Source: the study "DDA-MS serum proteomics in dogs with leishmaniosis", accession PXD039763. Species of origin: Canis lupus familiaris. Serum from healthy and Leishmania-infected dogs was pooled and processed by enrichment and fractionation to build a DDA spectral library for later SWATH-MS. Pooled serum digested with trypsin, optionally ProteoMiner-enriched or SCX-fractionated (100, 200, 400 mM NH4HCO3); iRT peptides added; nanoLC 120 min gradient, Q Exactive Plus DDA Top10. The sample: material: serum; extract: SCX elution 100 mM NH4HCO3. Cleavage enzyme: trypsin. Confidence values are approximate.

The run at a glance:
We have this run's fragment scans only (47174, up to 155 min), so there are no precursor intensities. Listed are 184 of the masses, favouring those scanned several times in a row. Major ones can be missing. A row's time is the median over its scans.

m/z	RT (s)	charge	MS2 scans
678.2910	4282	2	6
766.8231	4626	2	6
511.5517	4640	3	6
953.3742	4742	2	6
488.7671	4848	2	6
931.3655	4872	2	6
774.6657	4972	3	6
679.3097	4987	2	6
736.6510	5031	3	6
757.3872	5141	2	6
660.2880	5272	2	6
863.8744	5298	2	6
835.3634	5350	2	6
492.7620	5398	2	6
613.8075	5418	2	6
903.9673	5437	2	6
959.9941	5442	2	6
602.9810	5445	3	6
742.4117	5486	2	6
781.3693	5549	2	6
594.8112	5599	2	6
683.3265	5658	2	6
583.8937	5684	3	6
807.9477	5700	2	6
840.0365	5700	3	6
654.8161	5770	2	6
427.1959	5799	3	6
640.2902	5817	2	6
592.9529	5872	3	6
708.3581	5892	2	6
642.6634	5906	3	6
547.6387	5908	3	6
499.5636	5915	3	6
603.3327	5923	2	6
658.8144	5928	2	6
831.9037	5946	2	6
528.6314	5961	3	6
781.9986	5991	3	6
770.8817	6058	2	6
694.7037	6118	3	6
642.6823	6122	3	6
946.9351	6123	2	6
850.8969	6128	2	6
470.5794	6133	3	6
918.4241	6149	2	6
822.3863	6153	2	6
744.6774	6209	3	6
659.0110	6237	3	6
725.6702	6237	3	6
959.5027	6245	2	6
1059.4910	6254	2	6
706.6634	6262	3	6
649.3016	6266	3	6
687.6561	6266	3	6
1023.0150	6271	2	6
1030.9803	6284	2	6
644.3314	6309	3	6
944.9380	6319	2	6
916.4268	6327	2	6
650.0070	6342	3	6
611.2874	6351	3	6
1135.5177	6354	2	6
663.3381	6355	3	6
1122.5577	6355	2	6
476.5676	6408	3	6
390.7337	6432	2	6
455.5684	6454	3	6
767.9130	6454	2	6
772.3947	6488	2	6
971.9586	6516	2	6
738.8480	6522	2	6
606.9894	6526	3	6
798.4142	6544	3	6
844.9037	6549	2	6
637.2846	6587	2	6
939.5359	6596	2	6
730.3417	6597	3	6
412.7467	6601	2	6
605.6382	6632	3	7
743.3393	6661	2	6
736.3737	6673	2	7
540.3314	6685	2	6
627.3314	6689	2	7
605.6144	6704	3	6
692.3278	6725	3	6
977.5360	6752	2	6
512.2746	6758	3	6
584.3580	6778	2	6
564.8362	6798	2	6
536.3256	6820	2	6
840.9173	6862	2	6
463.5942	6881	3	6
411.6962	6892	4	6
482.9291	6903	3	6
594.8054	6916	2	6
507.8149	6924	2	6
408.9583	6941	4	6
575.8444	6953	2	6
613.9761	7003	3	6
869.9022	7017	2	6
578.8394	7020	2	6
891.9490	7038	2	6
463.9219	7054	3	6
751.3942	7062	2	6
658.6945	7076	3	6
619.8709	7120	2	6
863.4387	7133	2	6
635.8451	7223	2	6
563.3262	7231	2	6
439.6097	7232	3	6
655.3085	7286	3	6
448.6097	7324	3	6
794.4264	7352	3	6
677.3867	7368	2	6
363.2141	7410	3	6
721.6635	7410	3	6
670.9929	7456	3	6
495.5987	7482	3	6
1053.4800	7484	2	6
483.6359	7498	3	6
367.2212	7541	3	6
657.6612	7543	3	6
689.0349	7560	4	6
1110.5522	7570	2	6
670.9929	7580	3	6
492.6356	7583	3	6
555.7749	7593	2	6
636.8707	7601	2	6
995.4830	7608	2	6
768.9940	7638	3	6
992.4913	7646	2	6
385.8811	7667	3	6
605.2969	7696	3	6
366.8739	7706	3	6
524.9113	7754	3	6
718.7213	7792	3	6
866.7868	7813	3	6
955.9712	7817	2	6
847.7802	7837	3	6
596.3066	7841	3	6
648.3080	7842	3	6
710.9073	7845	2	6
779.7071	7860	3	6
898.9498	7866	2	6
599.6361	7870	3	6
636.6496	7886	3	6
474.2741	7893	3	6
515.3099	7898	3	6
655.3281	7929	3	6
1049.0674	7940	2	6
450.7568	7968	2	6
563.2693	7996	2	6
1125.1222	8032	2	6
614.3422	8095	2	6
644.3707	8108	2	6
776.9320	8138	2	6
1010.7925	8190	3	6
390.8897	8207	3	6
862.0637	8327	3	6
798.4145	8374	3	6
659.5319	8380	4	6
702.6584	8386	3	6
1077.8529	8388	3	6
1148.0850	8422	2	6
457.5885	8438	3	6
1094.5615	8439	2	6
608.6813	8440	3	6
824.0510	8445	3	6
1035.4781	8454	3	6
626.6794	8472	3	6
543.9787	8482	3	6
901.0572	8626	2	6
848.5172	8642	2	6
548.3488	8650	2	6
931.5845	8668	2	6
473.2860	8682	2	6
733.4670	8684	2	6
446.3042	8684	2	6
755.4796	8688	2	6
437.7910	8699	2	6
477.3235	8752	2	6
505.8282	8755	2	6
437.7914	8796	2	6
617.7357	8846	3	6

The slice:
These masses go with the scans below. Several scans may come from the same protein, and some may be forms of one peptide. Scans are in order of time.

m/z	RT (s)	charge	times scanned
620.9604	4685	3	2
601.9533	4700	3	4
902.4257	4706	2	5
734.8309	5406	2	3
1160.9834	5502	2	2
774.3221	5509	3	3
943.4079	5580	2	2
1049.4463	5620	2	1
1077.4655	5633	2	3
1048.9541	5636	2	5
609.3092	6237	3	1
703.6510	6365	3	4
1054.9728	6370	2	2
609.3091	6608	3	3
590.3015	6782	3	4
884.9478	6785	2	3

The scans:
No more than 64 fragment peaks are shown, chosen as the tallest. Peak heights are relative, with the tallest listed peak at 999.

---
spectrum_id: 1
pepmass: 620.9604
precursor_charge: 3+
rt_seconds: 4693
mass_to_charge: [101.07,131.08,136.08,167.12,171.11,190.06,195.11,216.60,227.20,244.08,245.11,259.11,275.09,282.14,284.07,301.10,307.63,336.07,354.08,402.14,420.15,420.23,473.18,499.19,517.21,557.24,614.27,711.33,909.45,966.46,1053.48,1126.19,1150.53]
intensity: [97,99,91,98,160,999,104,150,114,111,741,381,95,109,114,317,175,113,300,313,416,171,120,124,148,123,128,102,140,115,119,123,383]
Matched peaks: 420.23 is y3 +C[Carbamidomethyl]LK, 909.45 is y7, 966.46 is y8 +G, 420.15 is b3 +[Carbamidomethyl]-C[Carbamidomethyl]TT, 517.21 is b4 +P, 614.27 is b5 +P, 1150.53 is b11, 301.10 is b2-H2O, 402.14 is b3-H2O, 499.19 is b4-H2O, 190.06 is a1, 167.12 is internal PP-CO, 195.11 is internal PP, 282.14 is internal PPS, 101.07 is imm Q, 136.08 is imm Y
Assignment: [Carbamidomethyl]-C[Carbamidomethyl]TTPPPPSGPTYQC[Carbamidomethyl]LK (confidence 40%); else none of these (confidence 60%)

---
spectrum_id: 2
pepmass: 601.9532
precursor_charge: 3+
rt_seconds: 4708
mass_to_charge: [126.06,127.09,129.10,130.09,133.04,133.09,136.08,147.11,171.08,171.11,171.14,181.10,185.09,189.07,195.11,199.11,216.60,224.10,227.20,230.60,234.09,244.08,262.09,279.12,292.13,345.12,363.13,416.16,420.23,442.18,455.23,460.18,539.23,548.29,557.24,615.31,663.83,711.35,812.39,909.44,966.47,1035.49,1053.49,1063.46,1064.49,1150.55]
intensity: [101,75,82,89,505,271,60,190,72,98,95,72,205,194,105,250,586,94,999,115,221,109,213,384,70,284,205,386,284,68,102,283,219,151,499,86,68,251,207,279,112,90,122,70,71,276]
Matched peaks: 147.11 is y1 +K, 420.23 is y3 +C[Carbamidomethyl]L, 548.29 is y4 +Q, 711.35 is y5 +Y, 812.39 is y6 +T, 909.44 is y7 +P, 455.23 is y7 2+, 966.47 is y8 +G, 1053.49 is y9 +S, 1150.55 is y10 +P, 262.09 is b2 +C[Carbamidomethyl]T, 363.13 is b3 +T, 460.18 is b4 +P, 557.24 is b5 +P, 129.10 is y1-H2O, 130.09 is y1-NH3, 1035.49 is y9-H2O, 615.31 is y11-H2O 2+, 663.83 is y12-H2O 2+, 244.08 is b2-H2O, 345.12 is b3-H2O, 442.18 is b4-H2O, 539.23 is b5-H2O, 133.04 is a1, 234.09 is a2, 171.11 is internal TP-CO, 181.10 is internal TP-H2O, 185.09 is internal PS, 195.11 is internal PP, 199.11 is internal TP, 292.13 is internal YQ, 136.08 is imm Y
Assignment: C[Carbamidomethyl]TTPPPPSGPTYQC[Carbamidomethyl]LK (confidence 99%)

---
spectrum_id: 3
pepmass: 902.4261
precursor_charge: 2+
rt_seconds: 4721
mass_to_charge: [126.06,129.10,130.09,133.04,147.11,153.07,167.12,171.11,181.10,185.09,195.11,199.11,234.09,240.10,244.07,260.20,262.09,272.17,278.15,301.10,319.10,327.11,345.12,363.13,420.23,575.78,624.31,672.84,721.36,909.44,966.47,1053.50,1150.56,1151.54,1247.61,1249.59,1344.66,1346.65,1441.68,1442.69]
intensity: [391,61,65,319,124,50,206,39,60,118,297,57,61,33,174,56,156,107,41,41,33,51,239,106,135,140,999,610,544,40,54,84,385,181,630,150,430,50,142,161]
The same neutral mass as scan 2, at another charge and at about the same time. Shared peaks include scan 2's b2, b3, y1, y3, y7, y8, y9 and y10.
Matched peaks: 147.11 is y1 +K, 260.20 is y2 +L, 420.23 is y3 +C[Carbamidomethyl], 909.44 is y7, 966.47 is y8 +G, 1053.50 is y9 +S, 1150.56 is y10 +P, 575.78 is y10 2+, 1247.61 is y11 +P, 624.31 is y11 2+, 1344.66 is y12 +P, 672.84 is y12 2+, 721.36 is y13 2+ +P, 262.09 is b2 +C[Carbamidomethyl]T, 363.13 is b3 +T, 129.10 is y1-H2O, 130.09 is y1-NH3, 244.07 is b2-H2O, 345.12 is b3-H2O, 133.04 is a1, 234.09 is a2, 167.12 is internal PP-CO, 171.11 is internal TP-CO, 181.10 is internal TP-H2O, 185.09 is internal PS, 195.11 is internal PP, 199.11 is internal TP
Assignment: C[Carbamidomethyl]TTPPPPSGPTYQC[Carbamidomethyl]LK (confidence 99%)

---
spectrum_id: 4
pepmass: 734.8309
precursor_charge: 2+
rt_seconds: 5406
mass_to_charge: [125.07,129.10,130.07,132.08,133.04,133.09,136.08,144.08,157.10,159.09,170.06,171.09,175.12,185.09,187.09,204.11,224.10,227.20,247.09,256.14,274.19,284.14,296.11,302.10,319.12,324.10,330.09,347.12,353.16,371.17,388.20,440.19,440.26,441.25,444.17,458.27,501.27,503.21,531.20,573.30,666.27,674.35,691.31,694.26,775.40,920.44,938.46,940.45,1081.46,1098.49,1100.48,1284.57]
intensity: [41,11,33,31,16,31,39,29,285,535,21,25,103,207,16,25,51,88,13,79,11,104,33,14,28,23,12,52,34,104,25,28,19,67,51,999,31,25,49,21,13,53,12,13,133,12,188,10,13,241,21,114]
Matched peaks: 175.12 is y1 +R, 274.19 is y2 +V, 458.27 is y4 +PS, 573.30 is y5 +D, 674.35 is y6 +T, 775.40 is y7 +T, 388.20 is y7 2+, 938.46 is y8 +Y, 1098.49 is y9 +C[Carbamidomethyl], 1284.57 is y10 +W, 691.31 is y11 2+ +P, 185.09 is b2 +SP, 371.17 is b3 +W, 531.20 is b4 +C[Carbamidomethyl], 694.26 is b5 +Y, 440.26 is y4-H2O, 441.25 is y4-NH3, 920.44 is y8-H2O, 1081.46 is y9-NH3, 353.16 is b3-H2O, 157.10 is a2, 503.21 is a4, 666.27 is a5, 256.14 is internal PW-CO, 284.14 is internal PW, 296.11 is internal C[Carbamidomethyl]Y-CO, 319.12 is internal WC[Carbamidomethyl]-CO, 324.10 is internal C[Carbamidomethyl]Y, 347.12 is internal WC[Carbamidomethyl], 444.17 is internal PWC[Carbamidomethyl], 133.04 is imm C(cam), 136.08 is imm Y, 159.09 is imm W
Assignment: SPWC[Carbamidomethyl]YTTDPSVR (confidence 99%)

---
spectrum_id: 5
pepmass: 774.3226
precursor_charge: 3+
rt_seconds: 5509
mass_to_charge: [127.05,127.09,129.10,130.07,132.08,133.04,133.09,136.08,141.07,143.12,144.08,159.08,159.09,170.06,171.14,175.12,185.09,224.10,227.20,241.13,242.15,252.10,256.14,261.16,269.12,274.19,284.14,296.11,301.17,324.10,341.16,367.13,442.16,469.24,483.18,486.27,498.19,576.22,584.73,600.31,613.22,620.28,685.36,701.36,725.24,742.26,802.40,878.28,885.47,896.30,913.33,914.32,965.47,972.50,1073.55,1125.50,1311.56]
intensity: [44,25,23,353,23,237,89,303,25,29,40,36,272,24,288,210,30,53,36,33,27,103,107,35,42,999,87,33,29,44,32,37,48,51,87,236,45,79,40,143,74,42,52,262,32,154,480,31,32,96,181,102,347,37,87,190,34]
Matched peaks: 175.12 is y1 +R, 274.19 is y2 +V, 486.27 is y4 +PD, 600.31 is y5 +N, 701.36 is y6 +T, 802.40 is y7 +T, 965.47 is y8 +Y, 1125.50 is y9 +C[Carbamidomethyl], 1311.56 is y10 +W, 269.12 is b2 +[Carbamidomethyl]-NP, 498.19 is b4 +DN, 613.22 is b5 +D, 742.26 is b6 +E, 913.33 is b8 +NG, 469.24 is y4-NH3, 252.10 is b2-NH3, 367.13 is b3-NH3, 725.24 is b6-NH3, 896.30 is b8-NH3, 144.08 is a1, 241.13 is a2, 256.14 is internal PW-CO, 284.14 is internal PW, 296.11 is internal C[Carbamidomethyl]Y-CO, 324.10 is internal C[Carbamidomethyl]Y, 341.16 is internal GPW, 442.16 is internal PDND, 133.04 is imm C(cam), 136.08 is imm Y, 159.09 is imm W
Assignment: [Carbamidomethyl]-NPDNDENGPWC[Carbamidomethyl]YTTNPDVR (confidence 55%); else none of these (confidence 45%)

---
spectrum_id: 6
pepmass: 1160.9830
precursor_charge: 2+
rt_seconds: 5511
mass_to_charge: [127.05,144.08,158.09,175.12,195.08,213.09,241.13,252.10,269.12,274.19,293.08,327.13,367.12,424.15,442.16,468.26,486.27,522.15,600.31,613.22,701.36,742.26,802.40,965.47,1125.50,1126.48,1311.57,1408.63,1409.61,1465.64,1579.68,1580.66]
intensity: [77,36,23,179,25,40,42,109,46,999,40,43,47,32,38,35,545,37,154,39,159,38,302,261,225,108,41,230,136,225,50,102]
Matched peaks: 175.12 is y1 +R, 274.19 is y2 +V, 486.27 is y4 +PD, 600.31 is y5 +N, 701.36 is y6 +T, 802.40 is y7 +T, 965.47 is y8 +Y, 1125.50 is y9 +C[Carbamidomethyl], 1311.57 is y10 +W, 1408.63 is y11 +P, 1465.64 is y12 +G, 1579.68 is y13 +N, 327.13 is b3 +NPD, 613.22 is b5 +ND[Carbamidomethyl], 742.26 is b6 +E, 158.09 is y1-NH3, 468.26 is y4-H2O, 195.08 is b2-NH3, 424.15 is b4-NH3, 213.09 is internal PD, 269.12 is internal NGP
Assignment: NPDND[Carbamidomethyl]ENGPWC[Carbamidomethyl]YTTNPDVR (confidence 45%); else [Carbamidomethyl]-NPDNDENGPWC[Carbamidomethyl]YTTNPDVR (confidence 15%); else none of these (confidence 40%)
These differ only in where the modification sits.

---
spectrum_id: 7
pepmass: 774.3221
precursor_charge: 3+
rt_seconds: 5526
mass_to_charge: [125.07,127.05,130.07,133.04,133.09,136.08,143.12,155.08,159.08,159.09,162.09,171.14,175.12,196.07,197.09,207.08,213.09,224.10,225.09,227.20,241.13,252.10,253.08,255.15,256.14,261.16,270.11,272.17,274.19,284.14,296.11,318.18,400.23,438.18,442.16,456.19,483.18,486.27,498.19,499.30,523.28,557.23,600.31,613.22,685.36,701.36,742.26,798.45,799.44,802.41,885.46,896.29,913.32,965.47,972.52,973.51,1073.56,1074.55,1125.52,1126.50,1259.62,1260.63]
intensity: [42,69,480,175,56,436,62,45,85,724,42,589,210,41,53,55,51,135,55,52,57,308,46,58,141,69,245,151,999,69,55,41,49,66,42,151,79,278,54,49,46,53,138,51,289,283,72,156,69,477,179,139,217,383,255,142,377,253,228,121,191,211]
Matched peaks: 175.12 is y1 +R, 274.19 is y2 +V, 486.27 is y4 +PD, 600.31 is y5 +N, 701.36 is y6 +T, 802.41 is y7 +T, 965.47 is y8 +Y, 1125.52 is y9 +C[Carbamidomethyl], 498.19 is b4, 613.22 is b5 +D, 742.26 is b6 +E, 913.32 is b8 +NG, 252.10 is b2-NH3, 896.29 is b8-NH3, 241.13 is a2, 155.08 is internal GP, 213.09 is internal PD, 256.14 is internal PW-CO, 284.14 is internal PW, 442.16 is internal PDND, 133.04 is imm C(cam), 136.08 is imm Y, 159.09 is imm W
Assignment: [Carbamidomethyl]-NPDNDENGPWC[Carbamidomethyl]YTTNPDVR (confidence 40%); else NPD[Carbamidomethyl]NDENGPWC[Carbamidomethyl]YTTNPDVR (confidence 20%); else none of these (confidence 40%)
These differ only in where the modification sits.

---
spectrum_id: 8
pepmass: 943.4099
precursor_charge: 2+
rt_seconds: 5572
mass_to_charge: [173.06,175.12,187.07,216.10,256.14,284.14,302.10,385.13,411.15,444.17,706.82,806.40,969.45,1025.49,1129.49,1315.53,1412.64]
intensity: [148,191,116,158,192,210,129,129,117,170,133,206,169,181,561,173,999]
Matched peaks: 175.12 is y1 +R, 806.40 is y7, 969.45 is y8 +Y, 1129.49 is y9 +C[Carbamidomethyl], 1412.64 is y11 +PW, 706.82 is y11 2+, 173.06 is b2 +DG, 302.10 is b3 +E, 385.13 is b4-H2O, 187.07 is internal GE, 216.10 is internal TN, 256.14 is internal PW-CO, 284.14 is internal PW, 444.17 is internal PWC[Carbamidomethyl]
Assignment: DGETAPWC[Carbamidomethyl]YTTNSEVR (confidence 90%)

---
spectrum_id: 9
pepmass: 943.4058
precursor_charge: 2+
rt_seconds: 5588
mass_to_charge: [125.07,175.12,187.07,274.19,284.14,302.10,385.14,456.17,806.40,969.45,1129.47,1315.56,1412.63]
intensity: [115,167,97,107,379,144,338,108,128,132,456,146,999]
Same precursor as scan 8 and at about the same time. Shared peaks include that scan's b3, y1, y7, y8, y9 and y11.
Matched peaks: 175.12 is y1 +R, 274.19 is y2 +V, 806.40 is y7, 969.45 is y8 +Y, 1129.47 is y9 +C[Carbamidomethyl], 1315.56 is y10 +W, 1412.63 is y11 +P, 302.10 is b3 +DGE, 385.14 is b4-H2O, 456.17 is b5-H2O, 187.07 is internal GE, 284.14 is internal PW
Assignment: DGETAPWC[Carbamidomethyl]YTTNSEVR (confidence 99%)

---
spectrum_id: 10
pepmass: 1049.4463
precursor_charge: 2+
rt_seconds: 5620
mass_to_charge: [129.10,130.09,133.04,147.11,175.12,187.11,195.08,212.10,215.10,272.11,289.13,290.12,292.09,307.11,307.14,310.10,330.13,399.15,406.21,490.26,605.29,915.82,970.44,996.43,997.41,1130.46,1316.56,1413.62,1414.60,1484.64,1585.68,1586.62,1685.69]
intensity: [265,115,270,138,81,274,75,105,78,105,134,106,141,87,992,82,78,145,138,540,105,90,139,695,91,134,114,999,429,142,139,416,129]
Matched peaks: 175.12 is y1 +R, 490.26 is y4 +SEV, 605.29 is y5 +N[Deamidated], 970.44 is y8 +YTT, 1130.46 is y9 +C[Carbamidomethyl], 1316.56 is y10 +W, 1413.62 is y11 +P, 1484.64 is y12 +A, 1585.68 is y13 +T, 212.10 is b2 +NP, 195.08 is b2-NH3, 310.10 is b3-NH3, 399.15 is internal PDGE, 133.04 is imm C(cam)
Assignment: NPDGETAPWC[Carbamidomethyl]YTTN[Deamidated]SEVR (confidence 99%)

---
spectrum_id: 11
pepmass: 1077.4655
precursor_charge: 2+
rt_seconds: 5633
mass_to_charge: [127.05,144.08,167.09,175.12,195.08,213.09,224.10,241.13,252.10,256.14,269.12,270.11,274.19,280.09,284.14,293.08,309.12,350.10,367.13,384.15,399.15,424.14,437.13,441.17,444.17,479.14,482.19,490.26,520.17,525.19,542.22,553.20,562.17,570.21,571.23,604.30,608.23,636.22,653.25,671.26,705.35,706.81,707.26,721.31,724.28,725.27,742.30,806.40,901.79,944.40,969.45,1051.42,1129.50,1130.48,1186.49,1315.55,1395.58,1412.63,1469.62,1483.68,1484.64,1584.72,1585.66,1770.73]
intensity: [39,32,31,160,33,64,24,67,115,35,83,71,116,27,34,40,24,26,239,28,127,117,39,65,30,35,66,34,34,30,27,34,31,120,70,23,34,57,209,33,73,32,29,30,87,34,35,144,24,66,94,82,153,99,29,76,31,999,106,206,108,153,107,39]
Compared with scan 8, this peptide measures about 268.11 Da heavier. Recurring here: that scan's y1, y7, y8, y9, y11 and y11 2+. Shifted by that mass: that scan's b2 to 441.17 (b4 here), b3 to 570.21 (b5 here).
Matched peaks: 175.12 is y1 +R, 274.19 is y2 +V, 490.26 is y4 +SE, 604.30 is y5 +N, 705.35 is y6 +T, 806.40 is y7 +T, 969.45 is y8 +Y, 1129.50 is y9 +C[Carbamidomethyl], 1315.55 is y10 +W, 1412.63 is y11 +P, 706.81 is y11 2+, 1483.68 is y12 +A, 1584.72 is y13 +T, 269.12 is b2 +[Carbamidomethyl]-NP, 384.15 is b3 +D, 441.17 is b4 +G, 570.21 is b5 +E, 671.26 is b6 +T, 742.30 is b7 +A, 1395.58 is y11-NH3, 252.10 is b2-NH3, 367.13 is b3-NH3, 424.14 is b4-NH3, 653.25 is b6-H2O, 724.28 is b7-H2O, 725.27 is b7-NH3, 144.08 is a1, 241.13 is a2, 542.22 is a5, 213.09 is internal PD, 256.14 is internal PW-CO, 270.11 is internal PDG, 284.14 is internal PW, 399.15 is internal PDGE, 444.17 is internal PWC[Carbamidomethyl]
Assignment: [Carbamidomethyl]-NPDGETAPWC[Carbamidomethyl]YTTNSEVR (confidence 55%); else none of these (confidence 45%)

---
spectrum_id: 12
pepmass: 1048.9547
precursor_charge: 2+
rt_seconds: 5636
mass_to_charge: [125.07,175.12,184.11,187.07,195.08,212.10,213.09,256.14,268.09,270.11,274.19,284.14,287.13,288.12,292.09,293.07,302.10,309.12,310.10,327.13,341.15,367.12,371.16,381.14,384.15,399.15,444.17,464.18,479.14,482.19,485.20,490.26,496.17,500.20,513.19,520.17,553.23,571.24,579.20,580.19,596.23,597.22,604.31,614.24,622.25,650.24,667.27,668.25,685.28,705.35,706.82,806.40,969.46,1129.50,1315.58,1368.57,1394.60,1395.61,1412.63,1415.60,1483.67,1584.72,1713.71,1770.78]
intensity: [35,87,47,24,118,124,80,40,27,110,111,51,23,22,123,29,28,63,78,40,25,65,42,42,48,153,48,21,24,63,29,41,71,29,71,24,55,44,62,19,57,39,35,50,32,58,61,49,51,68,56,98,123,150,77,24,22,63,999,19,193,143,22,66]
Against scan 10, the neutral mass is about 0.98 Da lighter. Shared peaks include that scan's b2, y1 and y4. Moved by the same mass: that scan's y5 to 604.31, y8 to 969.46, y9 to 1129.50, y10 to 1315.58, y11 to 1412.63.
Matched peaks: 175.12 is y1 +R, 274.19 is y2 +V, 490.26 is y4 +SE, 604.31 is y5 +N, 705.35 is y6 +T, 806.40 is y7 +T, 969.46 is y8 +Y, 1129.50 is y9 +C[Carbamidomethyl], 1315.58 is y10 +W, 1412.63 is y11 +P, 706.82 is y11 2+, 1483.67 is y12 +A, 1584.72 is y13 +T, 1770.78 is y15 +GE, 212.10 is b2 +NP, 327.13 is b3 +D, 384.15 is b4 +G, 513.19 is b5 +E, 614.24 is b6 +T, 685.28 is b7 +A, 1395.61 is y11-NH3, 195.08 is b2-NH3, 309.12 is b3-H2O, 310.10 is b3-NH3, 367.12 is b4-NH3, 496.17 is b5-NH3, 596.23 is b6-H2O, 597.22 is b6-NH3, 667.27 is b7-H2O, 668.25 is b7-NH3, 184.11 is a2, 485.20 is a5, 187.07 is internal GE, 213.09 is internal PD, 256.14 is internal PW-CO, 270.11 is internal PDG, 284.14 is internal PW, 288.12 is internal GET, 302.10 is internal DGE, 399.15 is internal PDGE, 444.17 is internal PWC[Carbamidomethyl], 500.20 is internal PDGET, 571.24 is internal PDGETA
Assignment: NPDGETAPWC[Carbamidomethyl]YTTNSEVR (confidence 99%)

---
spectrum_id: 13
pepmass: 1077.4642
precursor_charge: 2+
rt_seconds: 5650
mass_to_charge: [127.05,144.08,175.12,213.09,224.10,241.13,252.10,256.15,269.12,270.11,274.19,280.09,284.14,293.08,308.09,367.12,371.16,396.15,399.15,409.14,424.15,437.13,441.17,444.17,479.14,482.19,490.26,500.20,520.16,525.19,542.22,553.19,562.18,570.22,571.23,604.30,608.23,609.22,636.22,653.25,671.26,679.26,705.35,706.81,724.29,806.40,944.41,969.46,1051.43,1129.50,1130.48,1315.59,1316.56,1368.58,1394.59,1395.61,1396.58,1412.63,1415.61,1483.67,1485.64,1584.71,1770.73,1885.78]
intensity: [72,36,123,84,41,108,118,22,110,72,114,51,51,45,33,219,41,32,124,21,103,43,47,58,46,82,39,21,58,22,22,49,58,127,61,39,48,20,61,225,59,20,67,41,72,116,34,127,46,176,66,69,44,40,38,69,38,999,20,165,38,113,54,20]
Matched peaks: 175.12 is y1 +R, 274.19 is y2 +V, 490.26 is y4 +SE, 604.30 is y5 +N, 705.35 is y6 +T, 806.40 is y7 +T, 969.46 is y8 +Y, 1129.50 is y9 +C[Carbamidomethyl], 1412.63 is y11 +PW, 706.81 is y11 2+, 1483.67 is y12 +A, 1584.71 is y13 +T, 269.12 is b2 +[Carbamidomethyl]-NP, 441.17 is b4 +DG, 570.22 is b5 +E, 671.26 is b6 +T, 1395.61 is y11-NH3, 252.10 is b2-NH3, 367.12 is b3-NH3, 424.15 is b4-NH3, 553.19 is b5-NH3, 653.25 is b6-H2O, 724.29 is b7-H2O, 144.08 is a1, 241.13 is a2, 542.22 is a5, 213.09 is internal PD, 256.15 is internal PW-CO, 270.11 is internal PDG, 284.14 is internal PW, 399.15 is internal PDGE, 444.17 is internal PWC[Carbamidomethyl], 500.20 is internal PDGET, 571.23 is internal PDGETA
Assignment: [Carbamidomethyl]-NPDGETAPWC[Carbamidomethyl]YTTNSEVR (confidence 45%); else none of these (confidence 55%)

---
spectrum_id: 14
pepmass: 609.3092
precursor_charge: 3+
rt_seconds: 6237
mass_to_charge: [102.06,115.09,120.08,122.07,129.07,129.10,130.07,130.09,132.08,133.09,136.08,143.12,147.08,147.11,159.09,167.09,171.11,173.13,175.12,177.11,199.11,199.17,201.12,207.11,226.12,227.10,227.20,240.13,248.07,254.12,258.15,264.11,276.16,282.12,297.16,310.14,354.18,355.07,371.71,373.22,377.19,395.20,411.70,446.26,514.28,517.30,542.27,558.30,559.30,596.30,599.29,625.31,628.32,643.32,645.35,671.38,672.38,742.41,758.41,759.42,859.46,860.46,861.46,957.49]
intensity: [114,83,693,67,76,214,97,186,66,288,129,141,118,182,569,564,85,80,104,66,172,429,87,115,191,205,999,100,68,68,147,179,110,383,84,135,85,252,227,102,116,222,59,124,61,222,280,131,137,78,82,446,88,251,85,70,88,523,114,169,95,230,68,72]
Matched peaks: 147.11 is y1 +K, 276.16 is y2 +E, 446.26 is y4 +GL, 517.30 is y5 +A, 645.35 is y6 +Q, 742.41 is y7 +P, 371.71 is y7 2+, 282.12 is b2 +[Carbamidomethyl]-HS, 395.20 is b3 +I, 542.27 is b4 +F, 643.32 is b5 +T, 129.10 is y1-H2O, 130.09 is y1-NH3, 258.15 is y2-H2O, 628.32 is y6-NH3, 264.11 is b2-H2O, 377.19 is b3-H2O, 625.31 is b5-H2O, 167.09 is a1, 254.12 is a2, 514.28 is a4, 129.07 is internal AG, 143.12 is internal GL-CO, 171.11 is internal GL, 173.13 is internal SI-CO, 199.11 is internal TP, 201.12 is internal SI, 226.12 is internal PQ, 227.10 is internal PE, 297.16 is internal PQA, 354.18 is internal PQAG, 596.30 is internal PQAGLE, 102.06 is imm E, 120.08 is imm F
Assignment: [Carbamidomethyl]-HSIFTPETNPQAGLEK (confidence 45%); else H[Carbamidomethyl]SIFTPETNPQAGLEK (confidence 30%); else none of these (confidence 25%)
These differ only in where the modification sits.

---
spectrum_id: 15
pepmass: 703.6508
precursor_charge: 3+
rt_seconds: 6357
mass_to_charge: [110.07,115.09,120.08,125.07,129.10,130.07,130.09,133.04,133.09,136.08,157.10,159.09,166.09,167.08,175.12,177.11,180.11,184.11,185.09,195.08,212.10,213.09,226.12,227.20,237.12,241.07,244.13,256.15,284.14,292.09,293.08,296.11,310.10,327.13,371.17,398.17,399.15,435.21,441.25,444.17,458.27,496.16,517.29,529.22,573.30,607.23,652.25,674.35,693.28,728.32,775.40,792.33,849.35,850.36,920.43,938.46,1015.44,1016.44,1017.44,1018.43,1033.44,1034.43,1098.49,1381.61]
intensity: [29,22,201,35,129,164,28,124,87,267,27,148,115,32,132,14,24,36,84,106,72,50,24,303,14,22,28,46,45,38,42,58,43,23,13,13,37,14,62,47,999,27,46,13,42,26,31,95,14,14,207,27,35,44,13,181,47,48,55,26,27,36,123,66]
Against scan 4, this peptide measures about 640.28 Da heavier. Shared peaks include scan 4's y1, y4, y5, y6, y7, y8 and y9.
Matched peaks: 175.12 is y1 +R, 458.27 is y4 +PSV, 573.30 is y5 +D, 674.35 is y6 +T, 775.40 is y7 +T, 938.46 is y8 +Y, 1098.49 is y9 +C[Carbamidomethyl], 1381.61 is y11 +PW, 212.10 is b2 +NP, 327.13 is b3 +D, 398.17 is b4 +A, 728.32 is b7 +DKS, 441.25 is y4-NH3, 195.08 is b2-NH3, 310.10 is b3-NH3, 496.16 is b5-NH3, 184.11 is a2, 157.10 is internal SP-CO, 167.08 is internal SP-H2O, 185.09 is internal SP, 213.09 is internal PD, 244.13 is internal DK, 256.15 is internal PW-CO, 284.14 is internal PW, 371.17 is internal SPW, 399.15 is internal PDAD, 444.17 is internal PWC[Carbamidomethyl], 607.23 is internal PWC[Carbamidomethyl]Y, 133.04 is imm C(cam), 136.08 is imm Y, 159.09 is imm W
Assignment: NPDADKSPWC[Carbamidomethyl]YTTDPSVR (confidence 99%)

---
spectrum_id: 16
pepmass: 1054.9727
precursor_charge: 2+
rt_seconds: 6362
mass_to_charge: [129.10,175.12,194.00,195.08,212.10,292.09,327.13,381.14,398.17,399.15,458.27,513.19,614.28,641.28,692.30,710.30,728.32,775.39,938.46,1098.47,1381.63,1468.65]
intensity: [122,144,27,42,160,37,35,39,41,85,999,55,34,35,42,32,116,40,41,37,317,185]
Same neutral mass as scan 15, in a different charge state and at about the same time. Recurring here: scan 15's b4, b7, y1, y4, y7, y8, y9 and y11.
Matched peaks: 175.12 is y1 +R, 458.27 is y4 +PSV, 775.39 is y7 +TTD, 938.46 is y8 +Y, 1098.47 is y9 +C[Carbamidomethyl], 1381.63 is y11 +PW, 1468.65 is y12 +S, 212.10 is b2 +NP, 327.13 is b3 +D, 398.17 is b4 +A, 513.19 is b5 +D, 641.28 is b6 +K, 728.32 is b7 +S, 195.08 is b2-NH3, 381.14 is b4-NH3, 710.30 is b7-H2O, 399.15 is internal PDAD, 614.28 is internal PDADKS
Assignment: NPDADKSPWC[Carbamidomethyl]YTTDPSVR (confidence 99%)

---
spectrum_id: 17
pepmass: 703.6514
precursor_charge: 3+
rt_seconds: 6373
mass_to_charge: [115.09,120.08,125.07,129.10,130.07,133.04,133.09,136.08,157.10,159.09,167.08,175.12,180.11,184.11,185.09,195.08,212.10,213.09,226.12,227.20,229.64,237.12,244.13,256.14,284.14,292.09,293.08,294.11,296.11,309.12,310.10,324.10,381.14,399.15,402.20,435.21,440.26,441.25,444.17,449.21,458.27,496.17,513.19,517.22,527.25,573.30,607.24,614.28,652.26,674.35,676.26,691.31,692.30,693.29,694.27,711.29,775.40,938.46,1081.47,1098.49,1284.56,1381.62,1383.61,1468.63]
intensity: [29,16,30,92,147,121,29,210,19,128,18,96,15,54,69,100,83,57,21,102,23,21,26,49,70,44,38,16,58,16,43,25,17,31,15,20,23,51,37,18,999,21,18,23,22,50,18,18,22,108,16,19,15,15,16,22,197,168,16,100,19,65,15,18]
Same neutral mass as scan 16, at another charge and at about the same time. The peaks in common include that scan's b2, b5, y1, y4, y7, y8, y9 and y11.
Matched peaks: 175.12 is y1 +R, 458.27 is y4 +PSV, 229.64 is y4 2+, 573.30 is y5 +D, 674.35 is y6 +T, 775.40 is y7 +T, 938.46 is y8 +Y, 1098.49 is y9 +C[Carbamidomethyl], 1284.56 is y10 +W, 1381.62 is y11 +P, 691.31 is y11 2+, 212.10 is b2 +NP, 513.19 is b5 +DAD, 440.26 is y4-H2O, 441.25 is y4-NH3, 1081.47 is y9-NH3, 195.08 is b2-NH3, 309.12 is b3-H2O, 310.10 is b3-NH3, 381.14 is b4-NH3, 496.17 is b5-NH3, 711.29 is b7-NH3, 184.11 is a2, 157.10 is internal SP-CO, 167.08 is internal SP-H2O, 185.09 is internal SP, 213.09 is internal PD, 244.13 is internal DK, 256.14 is internal PW-CO, 284.14 is internal PW, 296.11 is internal C[Carbamidomethyl]Y-CO, 324.10 is internal C[Carbamidomethyl]Y, 399.15 is internal PDAD, 402.20 is internal ADKS, 444.17 is internal PWC[Carbamidomethyl], 607.24 is internal PWC[Carbamidomethyl]Y, 614.28 is internal PDADKS, 133.04 is imm C(cam), 136.08 is imm Y, 159.09 is imm W
Assignment: NPDADKSPWC[Carbamidomethyl]YTTDPSVR (confidence 99%)

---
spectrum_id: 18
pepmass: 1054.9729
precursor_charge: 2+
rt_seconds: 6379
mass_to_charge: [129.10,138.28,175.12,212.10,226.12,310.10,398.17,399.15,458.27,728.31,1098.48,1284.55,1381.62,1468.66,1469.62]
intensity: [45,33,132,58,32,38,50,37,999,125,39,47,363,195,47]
Same precursor as scan 16 and at about the same time. Shared peaks include that scan's b2, b4, b7, y1, y4, y9, y11 and y12.
Matched peaks: 175.12 is y1 +R, 458.27 is y4 +PSV, 1098.48 is y9, 1284.55 is y10 +W, 1381.62 is y11 +P, 1468.66 is y12 +S, 212.10 is b2 +NP, 398.17 is b4 +DA, 728.31 is b7 +DKS, 310.10 is b3-NH3, 399.15 is internal PDAD
Assignment: NPDADKSPWC[Carbamidomethyl]YTTDPSVR (confidence 90%)

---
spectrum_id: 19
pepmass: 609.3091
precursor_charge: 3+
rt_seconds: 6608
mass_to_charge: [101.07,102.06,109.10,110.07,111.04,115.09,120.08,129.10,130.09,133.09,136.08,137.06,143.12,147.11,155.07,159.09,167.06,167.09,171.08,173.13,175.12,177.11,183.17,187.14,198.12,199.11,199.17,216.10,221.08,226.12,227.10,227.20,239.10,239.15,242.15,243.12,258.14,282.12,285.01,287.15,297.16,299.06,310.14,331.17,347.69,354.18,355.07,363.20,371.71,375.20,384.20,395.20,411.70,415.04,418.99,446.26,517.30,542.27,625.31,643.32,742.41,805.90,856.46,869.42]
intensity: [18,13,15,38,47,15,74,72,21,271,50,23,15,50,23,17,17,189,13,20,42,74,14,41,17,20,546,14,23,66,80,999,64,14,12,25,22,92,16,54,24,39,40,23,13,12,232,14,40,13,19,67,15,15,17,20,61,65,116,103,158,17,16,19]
Matched peaks: 147.11 is y1 +K, 446.26 is y4 +GLE, 517.30 is y5 +A, 742.41 is y7 +PQ, 371.71 is y7 2+, 856.46 is y8 +N, 282.12 is b2 +[Carbamidomethyl]-HS, 395.20 is b3 +I, 542.27 is b4 +F, 643.32 is b5 +T, 869.42 is b7 +PE, 129.10 is y1-H2O, 130.09 is y1-NH3, 258.14 is y2-H2O, 363.20 is y7-NH3 2+, 625.31 is b5-H2O, 167.09 is a1, 242.15 is internal AGL, 297.16 is internal PQA, 354.18 is internal PQAG, 101.07 is imm Q, 102.06 is imm E, 110.07 is imm H, 120.08 is imm F
Assignment: [Carbamidomethyl]-HSIFTPETNPQAGLEK (confidence 40%); else H[Carbamidomethyl]SIFTPETNPQAGLEK (confidence 35%); else none of these (confidence 25%)
These differ only in where the modification sits.

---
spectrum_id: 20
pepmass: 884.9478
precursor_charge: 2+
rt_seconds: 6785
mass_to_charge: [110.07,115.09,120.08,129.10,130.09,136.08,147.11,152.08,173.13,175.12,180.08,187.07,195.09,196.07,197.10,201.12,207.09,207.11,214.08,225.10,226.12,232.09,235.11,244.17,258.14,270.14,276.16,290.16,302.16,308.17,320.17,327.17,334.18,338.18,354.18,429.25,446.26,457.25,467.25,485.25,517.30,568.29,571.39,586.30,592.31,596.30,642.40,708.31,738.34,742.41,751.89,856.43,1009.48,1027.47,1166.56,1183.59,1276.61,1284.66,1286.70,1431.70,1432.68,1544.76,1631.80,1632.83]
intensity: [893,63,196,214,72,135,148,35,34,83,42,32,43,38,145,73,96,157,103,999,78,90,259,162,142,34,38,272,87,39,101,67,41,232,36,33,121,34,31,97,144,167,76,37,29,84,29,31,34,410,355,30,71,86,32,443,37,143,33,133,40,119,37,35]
Matched peaks: 147.11 is y1 +K, 276.16 is y2 +E, 446.26 is y4 +GL, 517.30 is y5 +A, 742.41 is y7 +PQ, 1183.59 is y11, 592.31 is y11 2+, 1284.66 is y12 +T, 1431.70 is y13 +F, 225.10 is b2 +HS, 338.18 is b3 +I, 485.25 is b4 +F, 586.30 is b5 +T, 129.10 is y1-H2O, 130.09 is y1-NH3, 258.14 is y2-H2O, 1166.56 is y11-NH3, 207.09 is b2-H2O, 320.17 is b3-H2O, 568.29 is b5-H2O, 1009.48 is b9-H2O, 197.10 is a2, 457.25 is a4, 173.13 is internal SI-CO, 201.12 is internal SI, 226.12 is internal PQ, 354.18 is internal PQAG, 596.30 is internal PQAGLE, 110.07 is imm H, 120.08 is imm F
Assignment: HSIFTPETNPQAGLEK (confidence 99%)

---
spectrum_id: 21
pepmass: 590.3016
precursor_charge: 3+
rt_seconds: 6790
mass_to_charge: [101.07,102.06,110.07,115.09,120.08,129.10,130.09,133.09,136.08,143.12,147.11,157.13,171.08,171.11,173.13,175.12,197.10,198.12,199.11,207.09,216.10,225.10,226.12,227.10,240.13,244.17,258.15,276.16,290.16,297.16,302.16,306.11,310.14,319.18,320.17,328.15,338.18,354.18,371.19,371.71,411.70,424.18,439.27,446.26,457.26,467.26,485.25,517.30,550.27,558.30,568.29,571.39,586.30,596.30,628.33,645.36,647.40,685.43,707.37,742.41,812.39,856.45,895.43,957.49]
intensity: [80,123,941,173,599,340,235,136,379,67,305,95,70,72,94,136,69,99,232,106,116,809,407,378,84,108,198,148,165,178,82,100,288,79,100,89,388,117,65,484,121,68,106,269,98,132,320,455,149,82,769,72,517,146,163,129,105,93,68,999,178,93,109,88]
Same neutral mass as scan 20, in a different charge state and at about the same time. The peaks in common include that scan's b3, b4, b5, y1, y2, y4, y5 and y7.
Matched peaks: 147.11 is y1 +K, 276.16 is y2 +E, 446.26 is y4 +GL, 517.30 is y5 +A, 645.36 is y6 +Q, 742.41 is y7 +P, 371.71 is y7 2+, 856.45 is y8 +N, 957.49 is y9 +T, 225.10 is b2 +HS, 338.18 is b3 +I, 485.25 is b4 +F, 586.30 is b5 +T, 812.39 is b7 +PE, 129.10 is y1-H2O, 130.09 is y1-NH3, 258.15 is y2-H2O, 628.33 is y6-NH3, 207.09 is b2-H2O, 320.17 is b3-H2O, 568.29 is b5-H2O, 895.43 is b8-H2O, 197.10 is a2, 457.26 is a4, 558.30 is a5, 143.12 is internal GL-CO, 171.11 is internal GL, 198.12 is internal PQ-CO, 199.11 is internal TP, 216.10 is internal TN, 226.12 is internal PQ, 227.10 is internal PE, 297.16 is internal PQA, 310.14 is internal TPE-H2O, 328.15 is internal TPE, 354.18 is internal PQAG, 371.19 is internal AGLE, 467.26 is internal PQAGL, 596.30 is internal PQAGLE, 101.07 is imm Q, 102.06 is imm E, 110.07 is imm H, 120.08 is imm F
Assignment: HSIFTPETNPQAGLEK (confidence 99%)

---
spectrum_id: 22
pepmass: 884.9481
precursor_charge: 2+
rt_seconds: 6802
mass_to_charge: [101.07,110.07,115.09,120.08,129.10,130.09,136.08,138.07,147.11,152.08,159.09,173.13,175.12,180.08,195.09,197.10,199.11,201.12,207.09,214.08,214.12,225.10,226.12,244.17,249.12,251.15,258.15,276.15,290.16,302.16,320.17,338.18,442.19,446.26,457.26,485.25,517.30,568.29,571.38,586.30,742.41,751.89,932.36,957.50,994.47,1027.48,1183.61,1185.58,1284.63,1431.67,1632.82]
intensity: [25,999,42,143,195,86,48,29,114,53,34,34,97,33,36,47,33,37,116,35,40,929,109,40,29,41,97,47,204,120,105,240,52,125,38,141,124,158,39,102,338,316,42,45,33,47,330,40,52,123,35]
The same precursor as scan 20 and at about the same time. Shared peaks include that scan's b5, y1, y2, y4, y5, y7, y11 and y12.
Matched peaks: 147.11 is y1 +K, 276.15 is y2 +E, 446.26 is y4 +GL, 517.30 is y5 +A, 742.41 is y7 +PQ, 957.50 is y9 +TN, 1183.61 is y11 +PE, 1284.63 is y12 +T, 225.10 is b2 +HS, 338.18 is b3 +I, 485.25 is b4 +F, 586.30 is b5 +T, 1027.48 is b9, 129.10 is y1-H2O, 130.09 is y1-NH3, 258.15 is y2-H2O, 207.09 is b2-H2O, 320.17 is b3-H2O, 568.29 is b5-H2O, 197.10 is a2, 457.26 is a4, 173.13 is internal SI-CO, 199.11 is internal TP, 201.12 is internal SI, 226.12 is internal PQ, 249.12 is internal FT, 442.19 is internal PETN, 101.07 is imm Q, 110.07 is imm H, 120.08 is imm F
Assignment: HSIFTPETNPQAGLEK (confidence 99%)

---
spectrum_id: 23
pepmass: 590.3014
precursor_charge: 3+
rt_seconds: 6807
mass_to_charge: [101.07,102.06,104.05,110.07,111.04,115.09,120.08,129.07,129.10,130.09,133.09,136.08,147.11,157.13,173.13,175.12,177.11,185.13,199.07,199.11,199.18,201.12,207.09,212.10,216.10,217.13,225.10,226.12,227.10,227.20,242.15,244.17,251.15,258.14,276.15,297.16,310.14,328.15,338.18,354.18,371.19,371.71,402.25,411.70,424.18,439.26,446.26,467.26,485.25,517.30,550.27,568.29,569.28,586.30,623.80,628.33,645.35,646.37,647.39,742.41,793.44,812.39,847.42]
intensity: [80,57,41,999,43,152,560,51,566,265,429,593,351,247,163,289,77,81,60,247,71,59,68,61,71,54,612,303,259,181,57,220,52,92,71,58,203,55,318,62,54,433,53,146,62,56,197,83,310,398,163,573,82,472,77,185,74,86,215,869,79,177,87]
The same precursor as scan 21 and at about the same time. The peaks in common include that scan's b7, y1, y2, y4, y5, y6, y7 and y7 2+.
Matched peaks: 147.11 is y1 +K, 276.15 is y2 +E, 446.26 is y4 +GL, 517.30 is y5 +A, 645.35 is y6 +Q, 742.41 is y7 +P, 371.71 is y7 2+, 225.10 is b2 +HS, 338.18 is b3 +I, 485.25 is b4 +F, 586.30 is b5 +T, 812.39 is b7 +PE, 129.10 is y1-H2O, 130.09 is y1-NH3, 258.14 is y2-H2O, 628.33 is y6-NH3, 207.09 is b2-H2O, 568.29 is b5-H2O, 129.07 is internal AG, 173.13 is internal SI-CO, 199.11 is internal TP, 201.12 is internal SI, 212.10 is internal NP, 216.10 is internal TN, 226.12 is internal PQ, 227.10 is internal PE, 242.15 is internal AGL, 297.16 is internal PQA, 310.14 is internal TPE-H2O, 328.15 is internal TPE, 354.18 is internal PQAG, 371.19 is internal AGLE, 101.07 is imm Q, 102.06 is imm E, 110.07 is imm H, 120.08 is imm F
Assignment: HSIFTPETNPQAGLEK (confidence 99%)

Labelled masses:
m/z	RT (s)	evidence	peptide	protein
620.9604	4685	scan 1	[Carbamidomethyl]-C[Carbamidomethyl]TTPPPPSGPTYQC[Carbamidomethyl]LK (only a guess)	PLG, if the peptide is right
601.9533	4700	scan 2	C[Carbamidomethyl]TTPPPPSGPTYQC[Carbamidomethyl]LK	PLG
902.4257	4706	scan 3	C[Carbamidomethyl]TTPPPPSGPTYQC[Carbamidomethyl]LK	PLG
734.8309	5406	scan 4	SPWC[Carbamidomethyl]YTTDPSVR	PLG
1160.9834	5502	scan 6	NPDND[Carbamidomethyl]ENGPWC[Carbamidomethyl]YTTNPDVR (only a guess)	PLG, if the peptide is right
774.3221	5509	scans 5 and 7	[Carbamidomethyl]-NPDNDENGPWC[Carbamidomethyl]YTTNPDVR (uncertain)	PLG, if the peptide is right
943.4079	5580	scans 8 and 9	DGETAPWC[Carbamidomethyl]YTTNSEVR	PLG
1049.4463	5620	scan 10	NPDGETAPWC[Carbamidomethyl]YTTN[Deamidated]SEVR	PLG
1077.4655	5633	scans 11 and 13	[Carbamidomethyl]-NPDGETAPWC[Carbamidomethyl]YTTNSEVR (uncertain)	PLG, if the peptide is right
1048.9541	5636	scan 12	NPDGETAPWC[Carbamidomethyl]YTTNSEVR	PLG
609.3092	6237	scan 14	[Carbamidomethyl]-HSIFTPETNPQAGLEK (only a guess)	PLG, if the peptide is right
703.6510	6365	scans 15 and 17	NPDADKSPWC[Carbamidomethyl]YTTDPSVR	PLG
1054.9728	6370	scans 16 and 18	NPDADKSPWC[Carbamidomethyl]YTTDPSVR	PLG
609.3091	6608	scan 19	[Carbamidomethyl]-HSIFTPETNPQAGLEK (only a guess)	PLG, if the peptide is right
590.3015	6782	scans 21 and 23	HSIFTPETNPQAGLEK	PLG
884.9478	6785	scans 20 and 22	HSIFTPETNPQAGLEK	PLG

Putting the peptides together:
- Scans 2, 3, 4, 8, 9, 10, 12, 15, 16, 17, 18, 20, 21, 22 and 23: 6 peptides of Plasminogen (PLG, A0A8C0N481). These scans cover residues 262-277, 326-343, 430-447 and 515-530 of its 812 residues. Scans 1, 5, 6, 7, 11, 13, 14 and 19 may belong here too.